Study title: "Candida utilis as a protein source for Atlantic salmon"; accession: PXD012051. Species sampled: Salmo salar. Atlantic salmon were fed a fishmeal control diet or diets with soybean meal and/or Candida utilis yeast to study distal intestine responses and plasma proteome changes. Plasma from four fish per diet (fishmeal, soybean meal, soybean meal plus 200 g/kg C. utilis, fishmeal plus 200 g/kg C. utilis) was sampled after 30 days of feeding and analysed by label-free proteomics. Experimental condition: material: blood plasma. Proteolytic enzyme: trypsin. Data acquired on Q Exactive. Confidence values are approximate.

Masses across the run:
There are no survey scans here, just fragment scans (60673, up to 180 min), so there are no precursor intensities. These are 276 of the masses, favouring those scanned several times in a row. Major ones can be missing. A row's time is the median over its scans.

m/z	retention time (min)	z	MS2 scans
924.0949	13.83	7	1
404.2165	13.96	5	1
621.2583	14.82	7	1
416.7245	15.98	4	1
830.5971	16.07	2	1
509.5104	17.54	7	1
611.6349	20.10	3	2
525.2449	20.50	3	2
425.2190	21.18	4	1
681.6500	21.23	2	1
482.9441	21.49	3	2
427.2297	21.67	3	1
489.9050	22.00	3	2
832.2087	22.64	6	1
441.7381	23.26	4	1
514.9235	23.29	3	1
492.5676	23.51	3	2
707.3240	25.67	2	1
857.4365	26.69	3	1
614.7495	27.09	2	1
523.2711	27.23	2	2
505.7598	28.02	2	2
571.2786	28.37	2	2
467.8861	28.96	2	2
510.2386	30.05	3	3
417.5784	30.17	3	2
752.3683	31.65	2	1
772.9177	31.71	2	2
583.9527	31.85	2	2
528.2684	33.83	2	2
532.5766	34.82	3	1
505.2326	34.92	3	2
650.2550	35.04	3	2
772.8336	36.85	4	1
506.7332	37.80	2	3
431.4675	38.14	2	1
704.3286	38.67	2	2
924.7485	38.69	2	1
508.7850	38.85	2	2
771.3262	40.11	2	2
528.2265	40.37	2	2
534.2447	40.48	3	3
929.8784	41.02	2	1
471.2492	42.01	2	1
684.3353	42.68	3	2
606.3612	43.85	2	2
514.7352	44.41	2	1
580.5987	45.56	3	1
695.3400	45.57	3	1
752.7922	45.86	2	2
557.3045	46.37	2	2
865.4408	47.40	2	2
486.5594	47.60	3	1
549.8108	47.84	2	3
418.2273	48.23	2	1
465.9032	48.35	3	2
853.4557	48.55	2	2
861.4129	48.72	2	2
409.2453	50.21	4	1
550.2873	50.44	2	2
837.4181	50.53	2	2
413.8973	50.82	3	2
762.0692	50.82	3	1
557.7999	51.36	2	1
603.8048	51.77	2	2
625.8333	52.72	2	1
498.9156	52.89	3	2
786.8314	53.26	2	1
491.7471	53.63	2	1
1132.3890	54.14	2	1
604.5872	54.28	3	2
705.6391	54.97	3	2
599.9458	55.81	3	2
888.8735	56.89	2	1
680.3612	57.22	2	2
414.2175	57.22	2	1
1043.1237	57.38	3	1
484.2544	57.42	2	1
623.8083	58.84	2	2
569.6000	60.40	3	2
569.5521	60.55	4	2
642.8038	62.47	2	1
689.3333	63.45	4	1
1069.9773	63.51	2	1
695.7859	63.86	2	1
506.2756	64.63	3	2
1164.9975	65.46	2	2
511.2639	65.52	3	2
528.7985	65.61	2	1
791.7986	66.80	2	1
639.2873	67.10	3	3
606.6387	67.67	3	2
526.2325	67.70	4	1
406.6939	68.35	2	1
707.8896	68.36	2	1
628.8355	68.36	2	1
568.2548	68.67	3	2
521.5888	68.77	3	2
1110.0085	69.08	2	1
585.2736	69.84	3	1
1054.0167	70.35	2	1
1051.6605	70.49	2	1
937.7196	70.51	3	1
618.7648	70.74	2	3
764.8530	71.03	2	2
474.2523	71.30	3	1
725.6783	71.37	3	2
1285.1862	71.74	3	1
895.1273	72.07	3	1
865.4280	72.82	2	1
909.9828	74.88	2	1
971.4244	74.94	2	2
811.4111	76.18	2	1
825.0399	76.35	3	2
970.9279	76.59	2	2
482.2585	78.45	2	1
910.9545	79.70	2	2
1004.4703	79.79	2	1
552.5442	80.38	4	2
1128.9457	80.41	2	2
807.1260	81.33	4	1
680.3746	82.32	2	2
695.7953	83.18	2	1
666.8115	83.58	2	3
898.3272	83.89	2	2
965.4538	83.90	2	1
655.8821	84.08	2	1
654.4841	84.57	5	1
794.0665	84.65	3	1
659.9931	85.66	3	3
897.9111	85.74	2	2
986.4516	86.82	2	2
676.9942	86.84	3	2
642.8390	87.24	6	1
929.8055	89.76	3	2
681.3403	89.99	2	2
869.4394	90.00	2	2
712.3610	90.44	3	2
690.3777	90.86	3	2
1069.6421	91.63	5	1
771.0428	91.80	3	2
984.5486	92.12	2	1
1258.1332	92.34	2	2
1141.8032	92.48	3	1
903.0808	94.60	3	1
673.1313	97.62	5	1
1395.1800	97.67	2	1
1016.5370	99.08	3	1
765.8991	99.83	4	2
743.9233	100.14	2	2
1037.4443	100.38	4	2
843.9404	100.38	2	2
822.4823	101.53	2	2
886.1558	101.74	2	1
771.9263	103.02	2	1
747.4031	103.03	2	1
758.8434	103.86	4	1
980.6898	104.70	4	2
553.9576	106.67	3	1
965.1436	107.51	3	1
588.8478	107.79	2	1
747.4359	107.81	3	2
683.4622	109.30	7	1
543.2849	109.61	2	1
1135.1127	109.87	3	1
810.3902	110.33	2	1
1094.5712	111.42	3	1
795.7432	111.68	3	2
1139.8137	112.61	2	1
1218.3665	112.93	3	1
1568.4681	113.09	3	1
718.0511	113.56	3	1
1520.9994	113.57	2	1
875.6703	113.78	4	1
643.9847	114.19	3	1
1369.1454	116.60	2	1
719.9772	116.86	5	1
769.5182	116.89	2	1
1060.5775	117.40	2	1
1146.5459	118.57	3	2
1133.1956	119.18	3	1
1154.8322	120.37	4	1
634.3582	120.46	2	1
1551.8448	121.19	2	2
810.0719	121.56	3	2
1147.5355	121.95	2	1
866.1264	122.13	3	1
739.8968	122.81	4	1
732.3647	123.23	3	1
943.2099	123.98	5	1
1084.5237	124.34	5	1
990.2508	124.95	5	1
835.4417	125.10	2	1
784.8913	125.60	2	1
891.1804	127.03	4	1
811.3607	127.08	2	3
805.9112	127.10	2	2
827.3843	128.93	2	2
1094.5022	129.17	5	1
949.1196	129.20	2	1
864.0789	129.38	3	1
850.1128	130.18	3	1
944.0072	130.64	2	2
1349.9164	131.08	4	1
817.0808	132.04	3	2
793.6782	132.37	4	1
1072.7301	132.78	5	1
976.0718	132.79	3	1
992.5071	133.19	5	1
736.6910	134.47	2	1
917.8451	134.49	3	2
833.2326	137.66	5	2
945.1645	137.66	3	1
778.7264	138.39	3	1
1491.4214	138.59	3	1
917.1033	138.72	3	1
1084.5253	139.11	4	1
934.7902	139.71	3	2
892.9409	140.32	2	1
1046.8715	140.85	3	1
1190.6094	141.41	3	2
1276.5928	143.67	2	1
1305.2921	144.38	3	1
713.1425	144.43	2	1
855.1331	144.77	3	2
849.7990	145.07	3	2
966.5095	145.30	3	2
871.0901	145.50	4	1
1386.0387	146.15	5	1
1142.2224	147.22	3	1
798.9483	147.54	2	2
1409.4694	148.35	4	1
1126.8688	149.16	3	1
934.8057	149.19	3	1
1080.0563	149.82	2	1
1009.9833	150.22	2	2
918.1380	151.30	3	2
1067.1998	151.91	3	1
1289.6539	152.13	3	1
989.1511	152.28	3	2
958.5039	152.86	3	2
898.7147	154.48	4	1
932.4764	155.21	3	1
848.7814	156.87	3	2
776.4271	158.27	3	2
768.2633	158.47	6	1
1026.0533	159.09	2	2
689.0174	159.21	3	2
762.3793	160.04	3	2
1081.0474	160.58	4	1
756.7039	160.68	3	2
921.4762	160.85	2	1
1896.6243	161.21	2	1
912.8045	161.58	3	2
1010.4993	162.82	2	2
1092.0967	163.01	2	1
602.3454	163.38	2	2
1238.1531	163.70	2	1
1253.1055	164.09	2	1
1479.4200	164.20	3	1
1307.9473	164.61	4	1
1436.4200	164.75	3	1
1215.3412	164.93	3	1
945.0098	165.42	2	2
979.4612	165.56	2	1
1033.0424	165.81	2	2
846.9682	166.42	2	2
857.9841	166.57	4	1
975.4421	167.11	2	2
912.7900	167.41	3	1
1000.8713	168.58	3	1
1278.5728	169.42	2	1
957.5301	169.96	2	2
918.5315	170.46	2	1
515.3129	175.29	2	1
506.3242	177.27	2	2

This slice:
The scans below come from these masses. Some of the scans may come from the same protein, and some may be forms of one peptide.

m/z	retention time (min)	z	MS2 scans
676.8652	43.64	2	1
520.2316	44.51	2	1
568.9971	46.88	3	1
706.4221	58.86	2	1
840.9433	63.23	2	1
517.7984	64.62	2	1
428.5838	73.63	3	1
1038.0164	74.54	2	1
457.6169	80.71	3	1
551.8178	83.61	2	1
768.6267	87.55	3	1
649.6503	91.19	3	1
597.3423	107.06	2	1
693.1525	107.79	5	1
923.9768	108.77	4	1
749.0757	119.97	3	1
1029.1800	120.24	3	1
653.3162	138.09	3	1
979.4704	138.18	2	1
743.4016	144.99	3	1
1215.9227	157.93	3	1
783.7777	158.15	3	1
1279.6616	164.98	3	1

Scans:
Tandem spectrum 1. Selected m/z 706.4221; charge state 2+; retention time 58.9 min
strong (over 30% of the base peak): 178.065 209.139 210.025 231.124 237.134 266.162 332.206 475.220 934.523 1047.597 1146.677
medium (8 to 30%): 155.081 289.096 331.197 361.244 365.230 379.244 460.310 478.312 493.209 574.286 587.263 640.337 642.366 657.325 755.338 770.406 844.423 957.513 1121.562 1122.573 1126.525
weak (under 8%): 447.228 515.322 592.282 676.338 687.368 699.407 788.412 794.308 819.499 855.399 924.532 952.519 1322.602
Peaks accounted for: 361.244 y3 | 460.310 y4 | 934.523 y8 | 1047.597 y9 | 1146.677 y10 | 642.366 y11 2+ | 266.162 b2 | 365.230 b3 | 478.312 b4 | 952.519 b8 | 924.532 a8 | 475.220 internal PTFE | 574.286 internal PTFEV
ID: KHVLPTFEVTLK, very high
Source protein: Complement C3 (LOC106569365, A0A1S3LZ12)

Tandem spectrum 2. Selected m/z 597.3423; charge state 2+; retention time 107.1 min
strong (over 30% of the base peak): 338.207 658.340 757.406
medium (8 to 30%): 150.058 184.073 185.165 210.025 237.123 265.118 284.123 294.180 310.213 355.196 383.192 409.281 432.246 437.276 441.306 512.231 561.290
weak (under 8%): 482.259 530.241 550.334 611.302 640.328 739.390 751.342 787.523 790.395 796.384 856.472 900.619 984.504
Peaks accounted for: 432.246 y4 | 561.290 y5 | 658.340 y6 | 757.406 y7 | 856.472 y8 | 338.207 b3 | 437.276 b4 | 640.328 y6-H2O | 739.390 y7-H2O | 310.213 a3 | 409.281 a4 | 284.123 internal PEG | 383.192 internal VPEG | 512.231 internal PEGVE
ID: (-17.03)-QLLVVPEGVEK, very high
Source protein: Complement C3 (LOC106569365, A0A1S3LZ12)

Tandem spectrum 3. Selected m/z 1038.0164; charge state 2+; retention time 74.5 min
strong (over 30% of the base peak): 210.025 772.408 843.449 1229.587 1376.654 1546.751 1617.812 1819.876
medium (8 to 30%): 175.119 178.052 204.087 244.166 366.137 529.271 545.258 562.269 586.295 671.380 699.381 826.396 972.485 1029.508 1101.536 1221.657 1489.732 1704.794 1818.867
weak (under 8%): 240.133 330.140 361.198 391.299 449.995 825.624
Peaks accounted for: 175.119 y1 | 361.198 y2 | 562.269 y4 | 772.408 y6 | 843.449 y7 | 972.485 y8 | 1101.536 y9 | 1229.587 y10 | 1376.654 y11 | 1489.732 y12 | 1546.751 y13 | 1617.812 y14 | 1818.867 y16 | 529.271 b5 | 586.295 b6 | 699.381 b7 | 240.133 b2-NH3 | 671.380 a7 | 1029.508 parent-NH3 2+ | 330.140 internal QNS | 1819.876 y16 iso1
ID: KQNSAGIFQEEAPINSWR, very high
Source protein: Complement C3 (LOC106569365, A0A1S3LZ12)

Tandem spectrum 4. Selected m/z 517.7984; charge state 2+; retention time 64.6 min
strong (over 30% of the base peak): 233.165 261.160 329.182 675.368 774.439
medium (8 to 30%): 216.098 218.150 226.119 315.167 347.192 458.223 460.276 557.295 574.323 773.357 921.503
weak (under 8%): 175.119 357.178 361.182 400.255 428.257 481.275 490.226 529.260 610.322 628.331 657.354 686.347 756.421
Peaks accounted for: 218.150 y2 | 347.192 y3 | 460.276 y4 | 574.323 y5 | 675.368 y6 | 774.439 y7 | 921.503 y8 | 261.160 b2 | 329.182 y3-H2O | 557.295 y5-NH3 | 657.354 y6-H2O | 756.421 y7-H2O | 233.165 a2 | 216.098 internal TN | 315.167 internal VTN | 357.178 internal NLE | 458.223 internal TNLE
ID: LFVTNLEAK, very high
Source protein: Complement C3 (LOC106569365, A0A1S3LZ12)
Further peaks fit a co-eluting peptide: LAAPQPAEPWEGER [z=3] - 175.119 y1 | 361.182 y3 | 481.275 b5 | 490.226 y4 | 773.357 y6

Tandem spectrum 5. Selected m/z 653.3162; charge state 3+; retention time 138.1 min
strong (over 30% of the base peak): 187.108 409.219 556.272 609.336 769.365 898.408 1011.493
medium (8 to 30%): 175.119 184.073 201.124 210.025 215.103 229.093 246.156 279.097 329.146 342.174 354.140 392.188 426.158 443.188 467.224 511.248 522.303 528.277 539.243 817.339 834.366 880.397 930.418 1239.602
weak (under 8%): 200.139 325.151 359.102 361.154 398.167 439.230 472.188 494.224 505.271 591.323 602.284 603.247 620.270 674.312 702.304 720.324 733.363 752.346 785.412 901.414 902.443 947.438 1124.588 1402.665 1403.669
Peaks accounted for: 175.119 y1 | 246.156 y2 | 409.219 y3 | 522.303 y4 | 609.336 y5 | 769.365 y6 | 898.408 y7 | 1011.493 y8 | 1239.602 y10 | 1402.665 y11 | 215.103 b2 | 329.146 b3 | 443.188 b4 | 556.272 b5 | 834.366 b7 | 947.438 b8 | 505.271 y4-NH3 | 591.323 y5-H2O | 752.346 y6-NH3 | 880.397 y7-H2O | 426.158 b4-NH3 | 539.243 b5-NH3 | 702.304 b6-NH3 | 817.339 b7-NH3 | 930.418 b8-NH3 | 187.108 a2 | 528.277 a5 | 201.124 internal SL | 229.093 internal NN | 279.097 internal YD | 342.174 internal NNI | 361.154 internal C(+57.02)SL | 1403.669 y11 iso1
ID: DVNNIYDILEC(+57.02)SLYAR, very high
Source protein: Complement C3 (LOC106569365, A0A1S3LZ12)

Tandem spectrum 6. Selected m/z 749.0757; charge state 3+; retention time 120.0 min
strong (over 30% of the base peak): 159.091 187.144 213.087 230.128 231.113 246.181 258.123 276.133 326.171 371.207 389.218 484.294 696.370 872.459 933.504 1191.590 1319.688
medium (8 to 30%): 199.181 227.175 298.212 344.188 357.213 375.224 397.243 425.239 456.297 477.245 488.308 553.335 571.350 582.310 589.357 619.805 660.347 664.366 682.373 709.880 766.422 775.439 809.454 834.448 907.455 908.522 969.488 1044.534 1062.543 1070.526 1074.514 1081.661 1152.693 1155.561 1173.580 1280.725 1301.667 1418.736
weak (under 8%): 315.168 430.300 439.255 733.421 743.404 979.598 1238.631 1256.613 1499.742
Peaks accounted for: 246.181 y2 | 375.224 y3 | 488.308 y4 | 589.357 y5 | 775.439 y6 | 933.504 y8 | 1062.543 y9 | 1191.590 y10 | 1319.688 y11 | 660.347 y11 2+ | 709.880 y12 2+ | 766.422 y13 2+ | 872.459 y15 2+ | 276.133 b2 | 389.218 b3 | 357.213 y3-H2O | 571.350 y5-H2O | 1044.534 y9-H2O | 1173.580 y10-H2O | 1301.667 y11-H2O | 258.123 b2-H2O | 371.207 b3-H2O | 484.294 b4-H2O | 696.370 b6-H2O | 809.454 b7-H2O | 908.522 b8-H2O | 743.404 parent-NH3 3+ | 199.181 internal LL-CO | 213.087 internal PD | 227.175 internal LL | 326.171 internal LPD | 425.239 internal PDIV | 439.255 internal LLPD | 553.335 internal PDIVK | 682.373 internal PDIVKE | 159.091 immonium W
ID: QFLLPDIVKEEGTWTLEVK, very high
Source protein: Complement C3 (LOC106569365, A0A1S3LZ12)

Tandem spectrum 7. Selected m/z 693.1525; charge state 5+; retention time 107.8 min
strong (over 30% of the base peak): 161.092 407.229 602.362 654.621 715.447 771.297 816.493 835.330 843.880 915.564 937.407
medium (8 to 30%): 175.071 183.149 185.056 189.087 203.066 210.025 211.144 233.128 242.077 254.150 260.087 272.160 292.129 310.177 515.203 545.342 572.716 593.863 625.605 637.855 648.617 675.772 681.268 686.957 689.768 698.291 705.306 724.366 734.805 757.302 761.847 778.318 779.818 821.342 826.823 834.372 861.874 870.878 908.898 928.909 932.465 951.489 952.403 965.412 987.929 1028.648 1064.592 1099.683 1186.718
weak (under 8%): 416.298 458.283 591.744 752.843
Peaks accounted for: 416.298 y3 | 545.342 y4 | 602.362 y5 | 715.447 y6 | 816.493 y7 | 915.564 y8 | 458.283 y8 2+ | 1028.648 y9 | 1099.683 y10 | 1186.718 y11 | 593.863 y11 2+ | 189.087 b2 | 161.092 a2 | 254.150 internal ALS-H2O | 272.160 internal ALS | 292.129 internal GYA
ID: TSTGGTHWGGNDDKGVEATGYALSALVTLGELKR, high
Source protein: Complement C3 (LOC106569365, A0A1S3LZ12)

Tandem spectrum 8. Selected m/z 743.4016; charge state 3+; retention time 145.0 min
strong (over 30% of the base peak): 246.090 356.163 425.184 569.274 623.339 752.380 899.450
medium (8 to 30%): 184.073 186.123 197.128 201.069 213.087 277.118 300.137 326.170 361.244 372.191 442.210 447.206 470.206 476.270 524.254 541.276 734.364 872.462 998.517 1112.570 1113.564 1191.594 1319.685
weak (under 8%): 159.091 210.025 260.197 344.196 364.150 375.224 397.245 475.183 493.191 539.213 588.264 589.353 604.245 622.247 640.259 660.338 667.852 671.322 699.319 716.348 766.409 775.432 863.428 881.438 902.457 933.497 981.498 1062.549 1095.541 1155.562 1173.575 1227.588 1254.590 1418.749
Compared with scan 6, the neutral mass is about 17.02 Da lighter. The peaks in common include that scan's y6, y8, y9, y10, y11, y11 2+, y13 2+ and y15 2+. Moved by the same mass: scan 6's b3 to 372.191.
Peaks accounted for: 375.224 y3 | 589.353 y5 | 775.432 y6 | 933.497 y8 | 1062.549 y9 | 1191.594 y10 | 1319.685 y11 | 660.338 y11 2+ | 1418.749 y12 | 766.409 y13 2+ | 872.462 y15 2+ | 372.191 b3 | 1173.575 y10-H2O | 667.852 b12-H2O 2+ | 344.196 a3 | 159.091 immonium W
ID: (-17.03)-QFLLPDIVKEEGTWTLEVK, high
Source protein: Complement C3 (LOC106569365, A0A1S3LZ12)
Further peaks fit a co-eluting peptide: QIMNVFEFDTIK [z=2] - 260.197 y2 | 361.244 y3 | 476.270 y4 | 623.339 y5 | 752.380 y6 | 899.450 y7 | 998.517 y8

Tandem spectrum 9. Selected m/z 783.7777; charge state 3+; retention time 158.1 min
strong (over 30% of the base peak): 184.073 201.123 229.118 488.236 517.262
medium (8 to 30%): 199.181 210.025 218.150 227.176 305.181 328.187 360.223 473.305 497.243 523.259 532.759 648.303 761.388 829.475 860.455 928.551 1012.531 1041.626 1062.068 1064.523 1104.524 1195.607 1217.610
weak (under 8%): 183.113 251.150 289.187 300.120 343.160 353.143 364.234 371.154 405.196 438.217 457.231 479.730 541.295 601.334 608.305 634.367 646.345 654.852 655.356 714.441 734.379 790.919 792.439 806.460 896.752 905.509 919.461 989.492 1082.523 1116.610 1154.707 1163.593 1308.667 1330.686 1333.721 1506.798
Peaks accounted for: 218.150 y2 | 289.187 y3 | 360.223 y4 | 473.305 y5 | 714.441 y7 | 829.475 y8 | 928.551 y9 | 1041.626 y10 | 1154.707 y11 | 405.196 b7 2+ | 1082.523 b10 | 1195.607 b11 | 1308.667 b12 | 654.852 b12 2+ | 201.123 y2-NH3 | 497.243 b9-H2O 2+ | 1064.523 b10-H2O | 532.759 b10-H2O 2+ | 646.345 b12-NH3 2+ | 328.187 internal IVD | 343.160 internal VDQ | 655.356 b12 2+ iso1
ID: (+43.01)-HQLQTGTTTAILIVDQIIAAAK, moderate
Source protein: Complement C3 (LOC106569365, A0A1S3LZ12), if the peptide is right

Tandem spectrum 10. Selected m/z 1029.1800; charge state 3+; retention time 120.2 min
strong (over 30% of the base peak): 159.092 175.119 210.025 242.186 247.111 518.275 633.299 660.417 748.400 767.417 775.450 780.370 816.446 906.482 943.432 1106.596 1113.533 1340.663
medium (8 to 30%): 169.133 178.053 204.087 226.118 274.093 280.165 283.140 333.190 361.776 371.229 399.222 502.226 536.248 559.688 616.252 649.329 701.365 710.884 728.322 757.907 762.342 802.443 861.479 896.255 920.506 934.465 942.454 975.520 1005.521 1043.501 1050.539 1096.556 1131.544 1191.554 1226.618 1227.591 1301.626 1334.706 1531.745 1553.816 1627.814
Peaks accounted for: 175.119 y1 | 660.417 y5 | 775.450 y6 | 906.482 y7 | 1106.596 y9 | 1334.706 y11 | 975.520 y18 2+ | 1096.556 y20 2+ | 616.252 b6 | 226.118 b3-H2O
ID: VGSEENIYLESSVGGEVDLTVMDFPLKR via the M+2 peak, high
Source protein: Complement C3 (LOC106569365, A0A1S3LZ12)

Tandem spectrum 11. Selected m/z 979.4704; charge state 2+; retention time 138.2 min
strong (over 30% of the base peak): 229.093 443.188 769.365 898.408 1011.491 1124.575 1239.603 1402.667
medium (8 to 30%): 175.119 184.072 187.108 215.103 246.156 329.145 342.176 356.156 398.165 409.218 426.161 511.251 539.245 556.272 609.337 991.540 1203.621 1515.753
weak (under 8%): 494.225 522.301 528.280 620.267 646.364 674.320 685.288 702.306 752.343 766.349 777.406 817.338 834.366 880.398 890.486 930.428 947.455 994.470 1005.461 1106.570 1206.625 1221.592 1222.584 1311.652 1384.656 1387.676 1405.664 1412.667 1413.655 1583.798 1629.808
Same neutral mass as scan 5, in a different charge state and at about the same time. Shared peaks include that scan's y3, y4, y5, y6, y7, y8, y10 and y11.
Peaks accounted for: 175.119 y1 | 246.156 y2 | 409.218 y3 | 522.301 y4 | 609.337 y5 | 769.365 y6 | 898.408 y7 | 1011.491 y8 | 1124.575 y9 | 1239.603 y10 | 1402.667 y11 | 1515.753 y12 | 215.103 b2 | 329.145 b3 | 443.188 b4 | 556.272 b5 | 834.366 b7 | 947.455 b8 | 752.343 y6-NH3 | 880.398 y7-H2O | 994.470 y8-NH3 | 1106.570 y9-H2O | 1221.592 y10-H2O | 1222.584 y10-NH3 | 1384.656 y11-H2O | 426.161 b4-NH3 | 539.245 b5-NH3 | 702.306 b6-NH3 | 817.338 b7-NH3 | 930.428 b8-NH3 | 187.108 a2 | 528.280 a5 | 229.093 internal NN | 342.176 internal NNI
ID: DVNNIYDILEC(+57.02)SLYAR, very high
Source protein: Complement C3 (LOC106569365, A0A1S3LZ12)

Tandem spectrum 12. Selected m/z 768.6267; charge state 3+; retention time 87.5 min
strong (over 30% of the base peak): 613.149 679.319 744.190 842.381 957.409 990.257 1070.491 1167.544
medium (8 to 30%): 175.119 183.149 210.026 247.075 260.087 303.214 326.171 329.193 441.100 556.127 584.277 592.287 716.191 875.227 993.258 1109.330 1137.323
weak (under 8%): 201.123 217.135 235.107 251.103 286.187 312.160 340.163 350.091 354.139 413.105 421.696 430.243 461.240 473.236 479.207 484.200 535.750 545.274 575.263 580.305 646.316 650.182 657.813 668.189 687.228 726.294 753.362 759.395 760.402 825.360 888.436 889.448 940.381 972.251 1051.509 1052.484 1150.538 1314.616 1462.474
Peaks accounted for: 175.119 y1 | 303.214 y2 | 592.287 y4 | 679.319 y5 | 340.163 y5 2+ | 842.381 y6 | 421.696 y6 2+ | 957.409 y7 | 479.207 y7 2+ | 1070.491 y8 | 535.750 y8 2+ | 1167.544 y9 | 584.277 y9 2+ | 1314.616 y10 | 657.813 y10 2+ | 441.100 b3 | 556.127 b4 | 613.149 b5 | 744.190 b6 | 875.227 b7 | 990.257 b8 | 1137.323 b9 | 286.187 y2-NH3 | 575.263 y4-NH3 | 825.360 y6-NH3 | 940.381 y7-NH3 | 1052.484 y8-H2O | 972.251 b8-H2O | 413.105 a3 | 716.191 a6 | 1109.330 a9 | 247.075 internal MD | 251.103 internal YS | 326.171 internal PLD | 473.236 internal DFPL
ID: C(+39.99)C(+57.02)HDGMMDFPLDYSC(+57.02)EKR, moderate
Source protein: Complement C3 (LOC106569365, A0A1S3LZ12), if the peptide is right

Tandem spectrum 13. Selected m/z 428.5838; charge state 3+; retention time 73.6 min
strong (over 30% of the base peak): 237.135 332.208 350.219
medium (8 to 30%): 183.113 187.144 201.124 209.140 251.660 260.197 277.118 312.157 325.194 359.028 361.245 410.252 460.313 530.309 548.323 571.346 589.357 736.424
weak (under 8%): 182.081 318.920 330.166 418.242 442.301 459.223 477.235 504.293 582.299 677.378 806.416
Relative to scan 1, the neutral mass is about 128.10 Da lighter. Recurring here: that scan's y3 and y4. Shifted by that mass: scan 1's b3 to 237.135 (b2 here), b4 to 350.219 (b3 here).
Peaks accounted for: 260.197 y2 | 361.245 y3 | 460.313 y4 | 589.357 y5 | 736.424 y6 | 237.135 b2 | 350.219 b3 | 548.323 b5 | 442.301 y4-H2O | 571.346 y5-H2O | 332.208 b3-H2O | 530.309 b5-H2O | 677.378 b6-H2O | 806.416 b7-H2O | 209.140 a2 | 183.113 internal VT-H2O | 201.124 internal VT | 277.118 internal FE | 312.157 internal EVT-H2O | 330.166 internal EVT | 477.235 internal TFEV
ID: HVLPTFEVTLK, very high
Source protein: Complement C3 (LOC106569365, A0A1S3LZ12)

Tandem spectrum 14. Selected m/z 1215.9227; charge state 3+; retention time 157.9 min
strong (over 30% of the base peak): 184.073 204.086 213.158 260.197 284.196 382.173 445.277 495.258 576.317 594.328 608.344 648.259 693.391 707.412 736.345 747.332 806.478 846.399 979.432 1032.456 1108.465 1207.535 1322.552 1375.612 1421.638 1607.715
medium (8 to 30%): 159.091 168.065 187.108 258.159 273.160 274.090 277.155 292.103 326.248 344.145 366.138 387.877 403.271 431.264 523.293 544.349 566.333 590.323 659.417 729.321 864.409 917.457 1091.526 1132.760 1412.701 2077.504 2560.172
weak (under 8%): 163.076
Peaks accounted for: 260.197 y2 | 445.277 y4 | 576.317 y5 | 736.345 y6 | 864.409 y7 | 979.432 y8 | 1108.465 y9 | 1207.535 y10 | 1421.638 y12 | 1607.715 y13 | 213.158 b2 | 284.196 b3 | 431.264 b4 | 594.328 b5 | 707.412 b6 | 806.478 b7 | 403.271 a4 | 566.333 a5 | 277.155 internal YI | 344.145 internal DVE | 382.173 internal AFY | 495.258 internal AFYI | 523.293 internal FYIV | 648.259 internal PSQGYD | 159.091 immonium W
ID: LVAFYIVPSQGYDVVADSLWVDVEDQC(+57.02)MGQLK via the M+1 peak, moderate; or LVAFYIVPSQ(+0.98)GYDVVADSLWVDVEDQC(+57.02)MGQLK, very low
A deamidated peptide is hard to tell from a heavier isotope of the unmodified one.
Source protein: Complement C3 (LOC106569365, A0A1S3LZ12)

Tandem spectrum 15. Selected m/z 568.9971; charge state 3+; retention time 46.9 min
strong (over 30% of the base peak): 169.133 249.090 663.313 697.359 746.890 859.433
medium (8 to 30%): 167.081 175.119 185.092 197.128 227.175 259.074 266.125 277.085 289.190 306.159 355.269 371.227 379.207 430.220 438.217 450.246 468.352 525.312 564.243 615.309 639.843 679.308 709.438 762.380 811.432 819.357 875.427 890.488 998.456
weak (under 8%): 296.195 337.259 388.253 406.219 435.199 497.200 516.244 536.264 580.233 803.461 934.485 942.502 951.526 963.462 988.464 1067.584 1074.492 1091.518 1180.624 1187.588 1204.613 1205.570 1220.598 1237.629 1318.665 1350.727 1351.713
Peaks accounted for: 388.253 y3 | 525.312 y4 | 709.438 y6 | 951.526 y8 | 1180.624 y10 | 1237.629 y11 | 1350.727 y12 | 355.269 b3 | 468.352 b4 | 1067.584 b10 | 371.227 y3-NH3 | 1220.598 y11-NH3 | 337.259 b3-H2O | 169.133 b3-H2O 2+
ID: KLILGDNNQALHQLK, very high
Source protein: Complement C3 (LOC106569365, A0A1S3LZ12)
Further peaks fit a co-eluting peptide: M(+15.99)EPVVEEMR [z=2] - 175.119 y1 | 277.085 b2 | 306.159 y2 | 435.199 y3 | 564.243 y4 | 663.313 y5 | 762.380 y6 | 859.433 y7

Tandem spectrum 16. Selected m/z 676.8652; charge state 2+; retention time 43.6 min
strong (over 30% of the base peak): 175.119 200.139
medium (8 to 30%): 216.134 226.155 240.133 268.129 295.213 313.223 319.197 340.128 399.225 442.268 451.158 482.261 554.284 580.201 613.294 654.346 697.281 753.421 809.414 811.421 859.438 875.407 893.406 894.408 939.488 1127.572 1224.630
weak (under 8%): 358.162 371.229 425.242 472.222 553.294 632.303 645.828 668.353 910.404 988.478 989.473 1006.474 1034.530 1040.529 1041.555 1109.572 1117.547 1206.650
Peaks accounted for: 319.197 y3 | 482.261 y4 | 553.294 y5 | 654.346 y6 | 753.421 y7 | 939.488 y8 | 1127.572 y10 | 1224.630 y11 | 226.155 b2 | 1034.530 b9 | 200.139 y2-H2O | 1109.572 y10-H2O | 668.353 parent-NH3 2+
ID: KPSTWVTAYTAK, very high
Source protein: Complement C3 (LOC106569365, A0A1S3LZ12)

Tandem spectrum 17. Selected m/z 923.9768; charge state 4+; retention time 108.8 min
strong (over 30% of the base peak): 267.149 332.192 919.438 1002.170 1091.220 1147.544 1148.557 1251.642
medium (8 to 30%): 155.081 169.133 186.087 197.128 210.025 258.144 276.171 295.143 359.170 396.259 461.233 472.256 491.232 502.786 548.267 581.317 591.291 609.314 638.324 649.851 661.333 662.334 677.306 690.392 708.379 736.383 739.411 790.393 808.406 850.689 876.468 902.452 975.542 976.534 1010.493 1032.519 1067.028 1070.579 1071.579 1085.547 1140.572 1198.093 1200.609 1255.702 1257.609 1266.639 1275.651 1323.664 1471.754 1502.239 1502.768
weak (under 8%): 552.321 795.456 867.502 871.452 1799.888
Peaks accounted for: 332.192 y3 | 461.233 y4 | 548.267 y5 | 677.306 y6 | 790.393 y7 | 919.438 y8 | 1032.519 y9 | 1147.544 y10 | 1275.651 y11 | 638.324 y11 2+ | 1471.754 y13 | 736.383 y13 2+ | 808.406 y15 2+ | 902.452 y17 2+ | 1010.493 y19 2+ | 1067.028 y20 2+ | 1148.557 y21 2+ | 1198.093 y22 2+ | 1266.639 y23 2+ | 1502.239 y27 2+ | 295.143 b2 | 690.392 b6 | 581.317 b10 2+ | 649.851 b11 2+ | 258.144 y2-NH3 | 1257.609 y11-H2O | 1200.609 b22-H2O 2+ | 267.149 a2 | 155.081 internal PG | 169.133 internal PV-CO | 186.087 internal GQ | 197.128 internal PV | 276.171 internal FK | 359.170 internal PFN | 396.259 internal KPGL | 472.256 internal LPFN | 609.314 internal PFNLH | 708.379 internal PFNLHV
ID: FFKPGLPFNLHVYLTDTSGSPVKDIEIESEGQK, very high
Source protein: Complement C3 (LOC106569365, A0A1S3LZ12)

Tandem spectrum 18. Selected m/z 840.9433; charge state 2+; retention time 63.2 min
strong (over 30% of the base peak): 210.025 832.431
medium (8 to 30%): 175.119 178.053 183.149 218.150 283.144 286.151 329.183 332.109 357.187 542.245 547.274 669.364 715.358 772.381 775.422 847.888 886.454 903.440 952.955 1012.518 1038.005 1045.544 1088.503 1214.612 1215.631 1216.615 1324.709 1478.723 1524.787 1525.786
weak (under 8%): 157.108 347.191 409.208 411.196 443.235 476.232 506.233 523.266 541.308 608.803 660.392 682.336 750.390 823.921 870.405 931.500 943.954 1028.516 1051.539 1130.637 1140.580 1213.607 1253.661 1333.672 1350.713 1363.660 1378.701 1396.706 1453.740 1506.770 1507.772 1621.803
Peaks accounted for: 175.119 y1 | 523.266 y4 | 750.390 y6 | 1012.518 y8 | 1140.580 y9 | 1253.661 y10 | 1324.709 y11 | 1453.740 y12 | 1524.787 y13 | 357.187 b3 | 541.308 b5 | 669.364 b6 | 832.431 b7 | 931.500 b8 | 1045.544 b9 | 1215.631 b11 | 1378.701 b12 | 1506.770 b13 | 157.108 y1-H2O | 286.151 y2-NH3 | 506.233 y4-NH3 | 1507.772 y13-NH3 | 411.196 b4-NH3 | 1028.516 b9-NH3 | 1350.713 a12 | 1525.786 y13 iso1
ID: RAEALQYVNLGYQR, very high
Source protein: Complement C3 (LOC106569365, A0A1S3LZ12)

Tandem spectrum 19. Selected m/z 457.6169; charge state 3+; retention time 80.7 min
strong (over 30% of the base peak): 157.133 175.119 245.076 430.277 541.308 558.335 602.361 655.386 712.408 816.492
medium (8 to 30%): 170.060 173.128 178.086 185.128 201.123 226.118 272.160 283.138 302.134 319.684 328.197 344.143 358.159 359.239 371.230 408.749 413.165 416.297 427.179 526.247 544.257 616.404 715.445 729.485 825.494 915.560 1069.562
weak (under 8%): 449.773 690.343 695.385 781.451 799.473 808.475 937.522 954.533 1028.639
Compared with scan 7, this peptide measures about 2090.90 Da lighter. Shared peaks include that scan's y3, y5, y6, y7, y8 and y9.
Peaks accounted for: 175.119 y1 | 416.297 y3 | 602.361 y5 | 715.445 y6 | 816.492 y7 | 408.749 y7 2+ | 915.560 y8 | 1028.639 y9 | 185.128 b2 | 272.160 b3 | 449.773 y8-NH3 2+ | 157.133 a2 | 371.230 internal ELK
ID: ALSALVTLGELKR, very high
Source protein: Complement C3 (LOC106569365, A0A1S3LZ12)

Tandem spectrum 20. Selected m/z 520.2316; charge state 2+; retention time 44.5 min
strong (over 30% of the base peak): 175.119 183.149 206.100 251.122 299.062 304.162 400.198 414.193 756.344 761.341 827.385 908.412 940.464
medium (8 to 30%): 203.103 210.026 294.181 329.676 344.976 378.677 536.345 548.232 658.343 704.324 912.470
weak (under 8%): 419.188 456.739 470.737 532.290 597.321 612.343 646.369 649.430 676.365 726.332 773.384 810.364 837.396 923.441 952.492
Peaks accounted for: 175.119 y1 | 304.162 y2 | 419.188 y3 | 548.232 y4 | 704.324 y6 | 761.341 y7 | 908.412 y8 | 251.122 a2
ID: MFGGVEDER, very high
Source protein: Complement C3 (LOC106569365, A0A1S3LZ12)

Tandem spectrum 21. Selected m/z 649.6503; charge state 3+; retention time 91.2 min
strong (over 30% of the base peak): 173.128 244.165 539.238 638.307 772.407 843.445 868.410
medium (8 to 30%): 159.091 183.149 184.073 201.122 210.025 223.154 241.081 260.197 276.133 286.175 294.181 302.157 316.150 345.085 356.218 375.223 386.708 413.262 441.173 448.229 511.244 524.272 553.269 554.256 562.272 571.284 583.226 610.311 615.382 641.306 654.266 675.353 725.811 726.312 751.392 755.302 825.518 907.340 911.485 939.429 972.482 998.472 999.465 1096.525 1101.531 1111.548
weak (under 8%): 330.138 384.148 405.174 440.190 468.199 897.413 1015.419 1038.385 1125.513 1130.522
Against scan 3, the neutral mass is about 128.09 Da lighter. Shared peaks include that scan's y4, y6, y7, y8 and y9. Shifted by that mass: that scan's b7 to 571.284 (b6 here).
Peaks accounted for: 448.229 y3 | 562.272 y4 | 675.353 y5 | 772.407 y6 | 386.708 y6 2+ | 843.445 y7 | 972.482 y8 | 1101.531 y9 | 330.138 b3 | 571.284 b6 | 384.148 b4-NH3 | 440.190 b5-H2O | 441.173 b5-NH3 | 553.269 b6-H2O | 554.256 b6-NH3 | 405.174 internal FQE | 159.091 immonium W
ID: QNSAGIFQEEAPINSWR, very high
Source protein: Complement C3 (LOC106569365, A0A1S3LZ12)

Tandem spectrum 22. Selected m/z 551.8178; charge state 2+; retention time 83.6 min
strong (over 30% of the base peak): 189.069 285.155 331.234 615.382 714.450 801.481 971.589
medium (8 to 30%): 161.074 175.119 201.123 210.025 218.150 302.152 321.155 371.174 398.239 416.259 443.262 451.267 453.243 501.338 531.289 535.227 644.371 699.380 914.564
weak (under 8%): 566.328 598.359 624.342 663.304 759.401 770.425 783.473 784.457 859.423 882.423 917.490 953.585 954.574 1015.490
Peaks accounted for: 218.150 y2 | 331.234 y3 | 501.338 y5 | 615.382 y6 | 714.450 y7 | 801.481 y8 | 914.564 y9 | 971.589 y10 | 189.069 b2 | 302.152 b3 | 201.123 y2-NH3 | 598.359 y6-NH3 | 783.473 y8-H2O | 784.457 y8-NH3 | 953.585 y10-H2O | 371.174 b4-H2O | 161.074 a2 | 285.155 internal NGL | 398.239 internal NGLL
ID: MGLSVNGLLAK, very high
Source protein: Complement C3 (LOC106569365, A0A1S3LZ12)

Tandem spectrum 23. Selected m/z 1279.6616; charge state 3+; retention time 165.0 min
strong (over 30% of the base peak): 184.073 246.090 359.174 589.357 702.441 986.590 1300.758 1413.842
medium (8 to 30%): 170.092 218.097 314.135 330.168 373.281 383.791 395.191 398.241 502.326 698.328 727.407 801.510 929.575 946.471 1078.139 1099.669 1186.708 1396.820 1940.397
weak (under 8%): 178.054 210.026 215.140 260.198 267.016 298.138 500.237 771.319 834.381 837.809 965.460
Peaks accounted for: 260.198 y2 | 373.281 y3 | 502.326 y4 | 589.357 y5 | 702.441 y6 | 801.510 y7 | 929.575 y9 | 986.590 y10 | 1099.669 y11 | 1186.708 y12 | 1300.758 y13 | 1413.842 y14 | 246.090 b2 | 359.174 b3 | 1396.820 y14-NH3 | 218.097 a2 | 215.140 internal IT | 314.135 internal PDT | 330.168 internal LSE | 500.237 internal PDTVS
ID: NMLPDTVSSTYITIEGDSLADTVINSIGGAVLSELIK, high
Source protein: Complement C3 (LOC106569365, A0A1S3LZ12)

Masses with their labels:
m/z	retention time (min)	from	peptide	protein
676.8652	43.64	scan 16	KPSTWVTAYTAK	Complement C3 (A0A1S3LZ12)
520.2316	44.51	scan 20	MFGGVEDER	Complement C3 (A0A1S3LZ12)
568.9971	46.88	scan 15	KLILGDNNQALHQLK	Complement C3 (A0A1S3LZ12)
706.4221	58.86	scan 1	KHVLPTFEVTLK	Complement C3 (A0A1S3LZ12)
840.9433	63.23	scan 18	RAEALQYVNLGYQR	Complement C3 (A0A1S3LZ12)
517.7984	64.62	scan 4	LFVTNLEAK	Complement C3 (A0A1S3LZ12)
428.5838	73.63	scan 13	HVLPTFEVTLK	Complement C3 (A0A1S3LZ12)
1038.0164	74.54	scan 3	KQNSAGIFQEEAPINSWR	Complement C3 (A0A1S3LZ12)
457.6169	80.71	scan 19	ALSALVTLGELKR	Complement C3 (A0A1S3LZ12)
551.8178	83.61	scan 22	MGLSVNGLLAK	Complement C3 (A0A1S3LZ12)
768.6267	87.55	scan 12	C(+39.99)C(+57.02)HDGMMDFPLDYSC(+57.02)EKR (uncertain)	Complement C3 (A0A1S3LZ12), if the peptide is right
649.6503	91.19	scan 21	QNSAGIFQEEAPINSWR	Complement C3 (A0A1S3LZ12)
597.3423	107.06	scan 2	(-17.03)-QLLVVPEGVEK	Complement C3 (A0A1S3LZ12)
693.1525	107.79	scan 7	TSTGGTHWGGNDDKGVEATGYALSALVTLGELKR	Complement C3 (A0A1S3LZ12)
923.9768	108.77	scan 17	FFKPGLPFNLHVYLTDTSGSPVKDIEIESEGQK	Complement C3 (A0A1S3LZ12)
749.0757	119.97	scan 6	QFLLPDIVKEEGTWTLEVK	Complement C3 (A0A1S3LZ12)
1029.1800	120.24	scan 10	VGSEENIYLESSVGGEVDLTVMDFPLKR via the M+2 peak	Complement C3 (A0A1S3LZ12)
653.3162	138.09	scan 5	DVNNIYDILEC(+57.02)SLYAR	Complement C3 (A0A1S3LZ12)
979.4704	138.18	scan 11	DVNNIYDILEC(+57.02)SLYAR	Complement C3 (A0A1S3LZ12)
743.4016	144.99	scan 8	(-17.03)-QFLLPDIVKEEGTWTLEVK	Complement C3 (A0A1S3LZ12)
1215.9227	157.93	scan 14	LVAFYIVPSQGYDVVADSLWVDVEDQC(+57.02)MGQLK via the M+1 peak (uncertain)	Complement C3 (A0A1S3LZ12)
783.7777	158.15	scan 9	(+43.01)-HQLQTGTTTAILIVDQIIAAAK (uncertain)	Complement C3 (A0A1S3LZ12), if the peptide is right
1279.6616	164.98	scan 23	NMLPDTVSSTYITIEGDSLADTVINSIGGAVLSELIK	Complement C3 (A0A1S3LZ12)

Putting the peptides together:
- Scans 1, 2, 3, 4, 5, 6, 7, 8, 10, 11, 13, 14, 15, 16, 17, 18, 19, 20, 21, 22 and 23: 19 peptides of Complement C3 (LOC106569365, A0A1S3LZ12). These scans cover residues 35-62, 69-83, 142-150, 173-202, 219-230, 306-321, 357-389, 522-553, 916-926, 953-989, 1026-1039, 1058-1069, 1076-1084, 1095-1112 and 1197-1230 of its 1642 residues. Scans 9 and 12 may belong here too.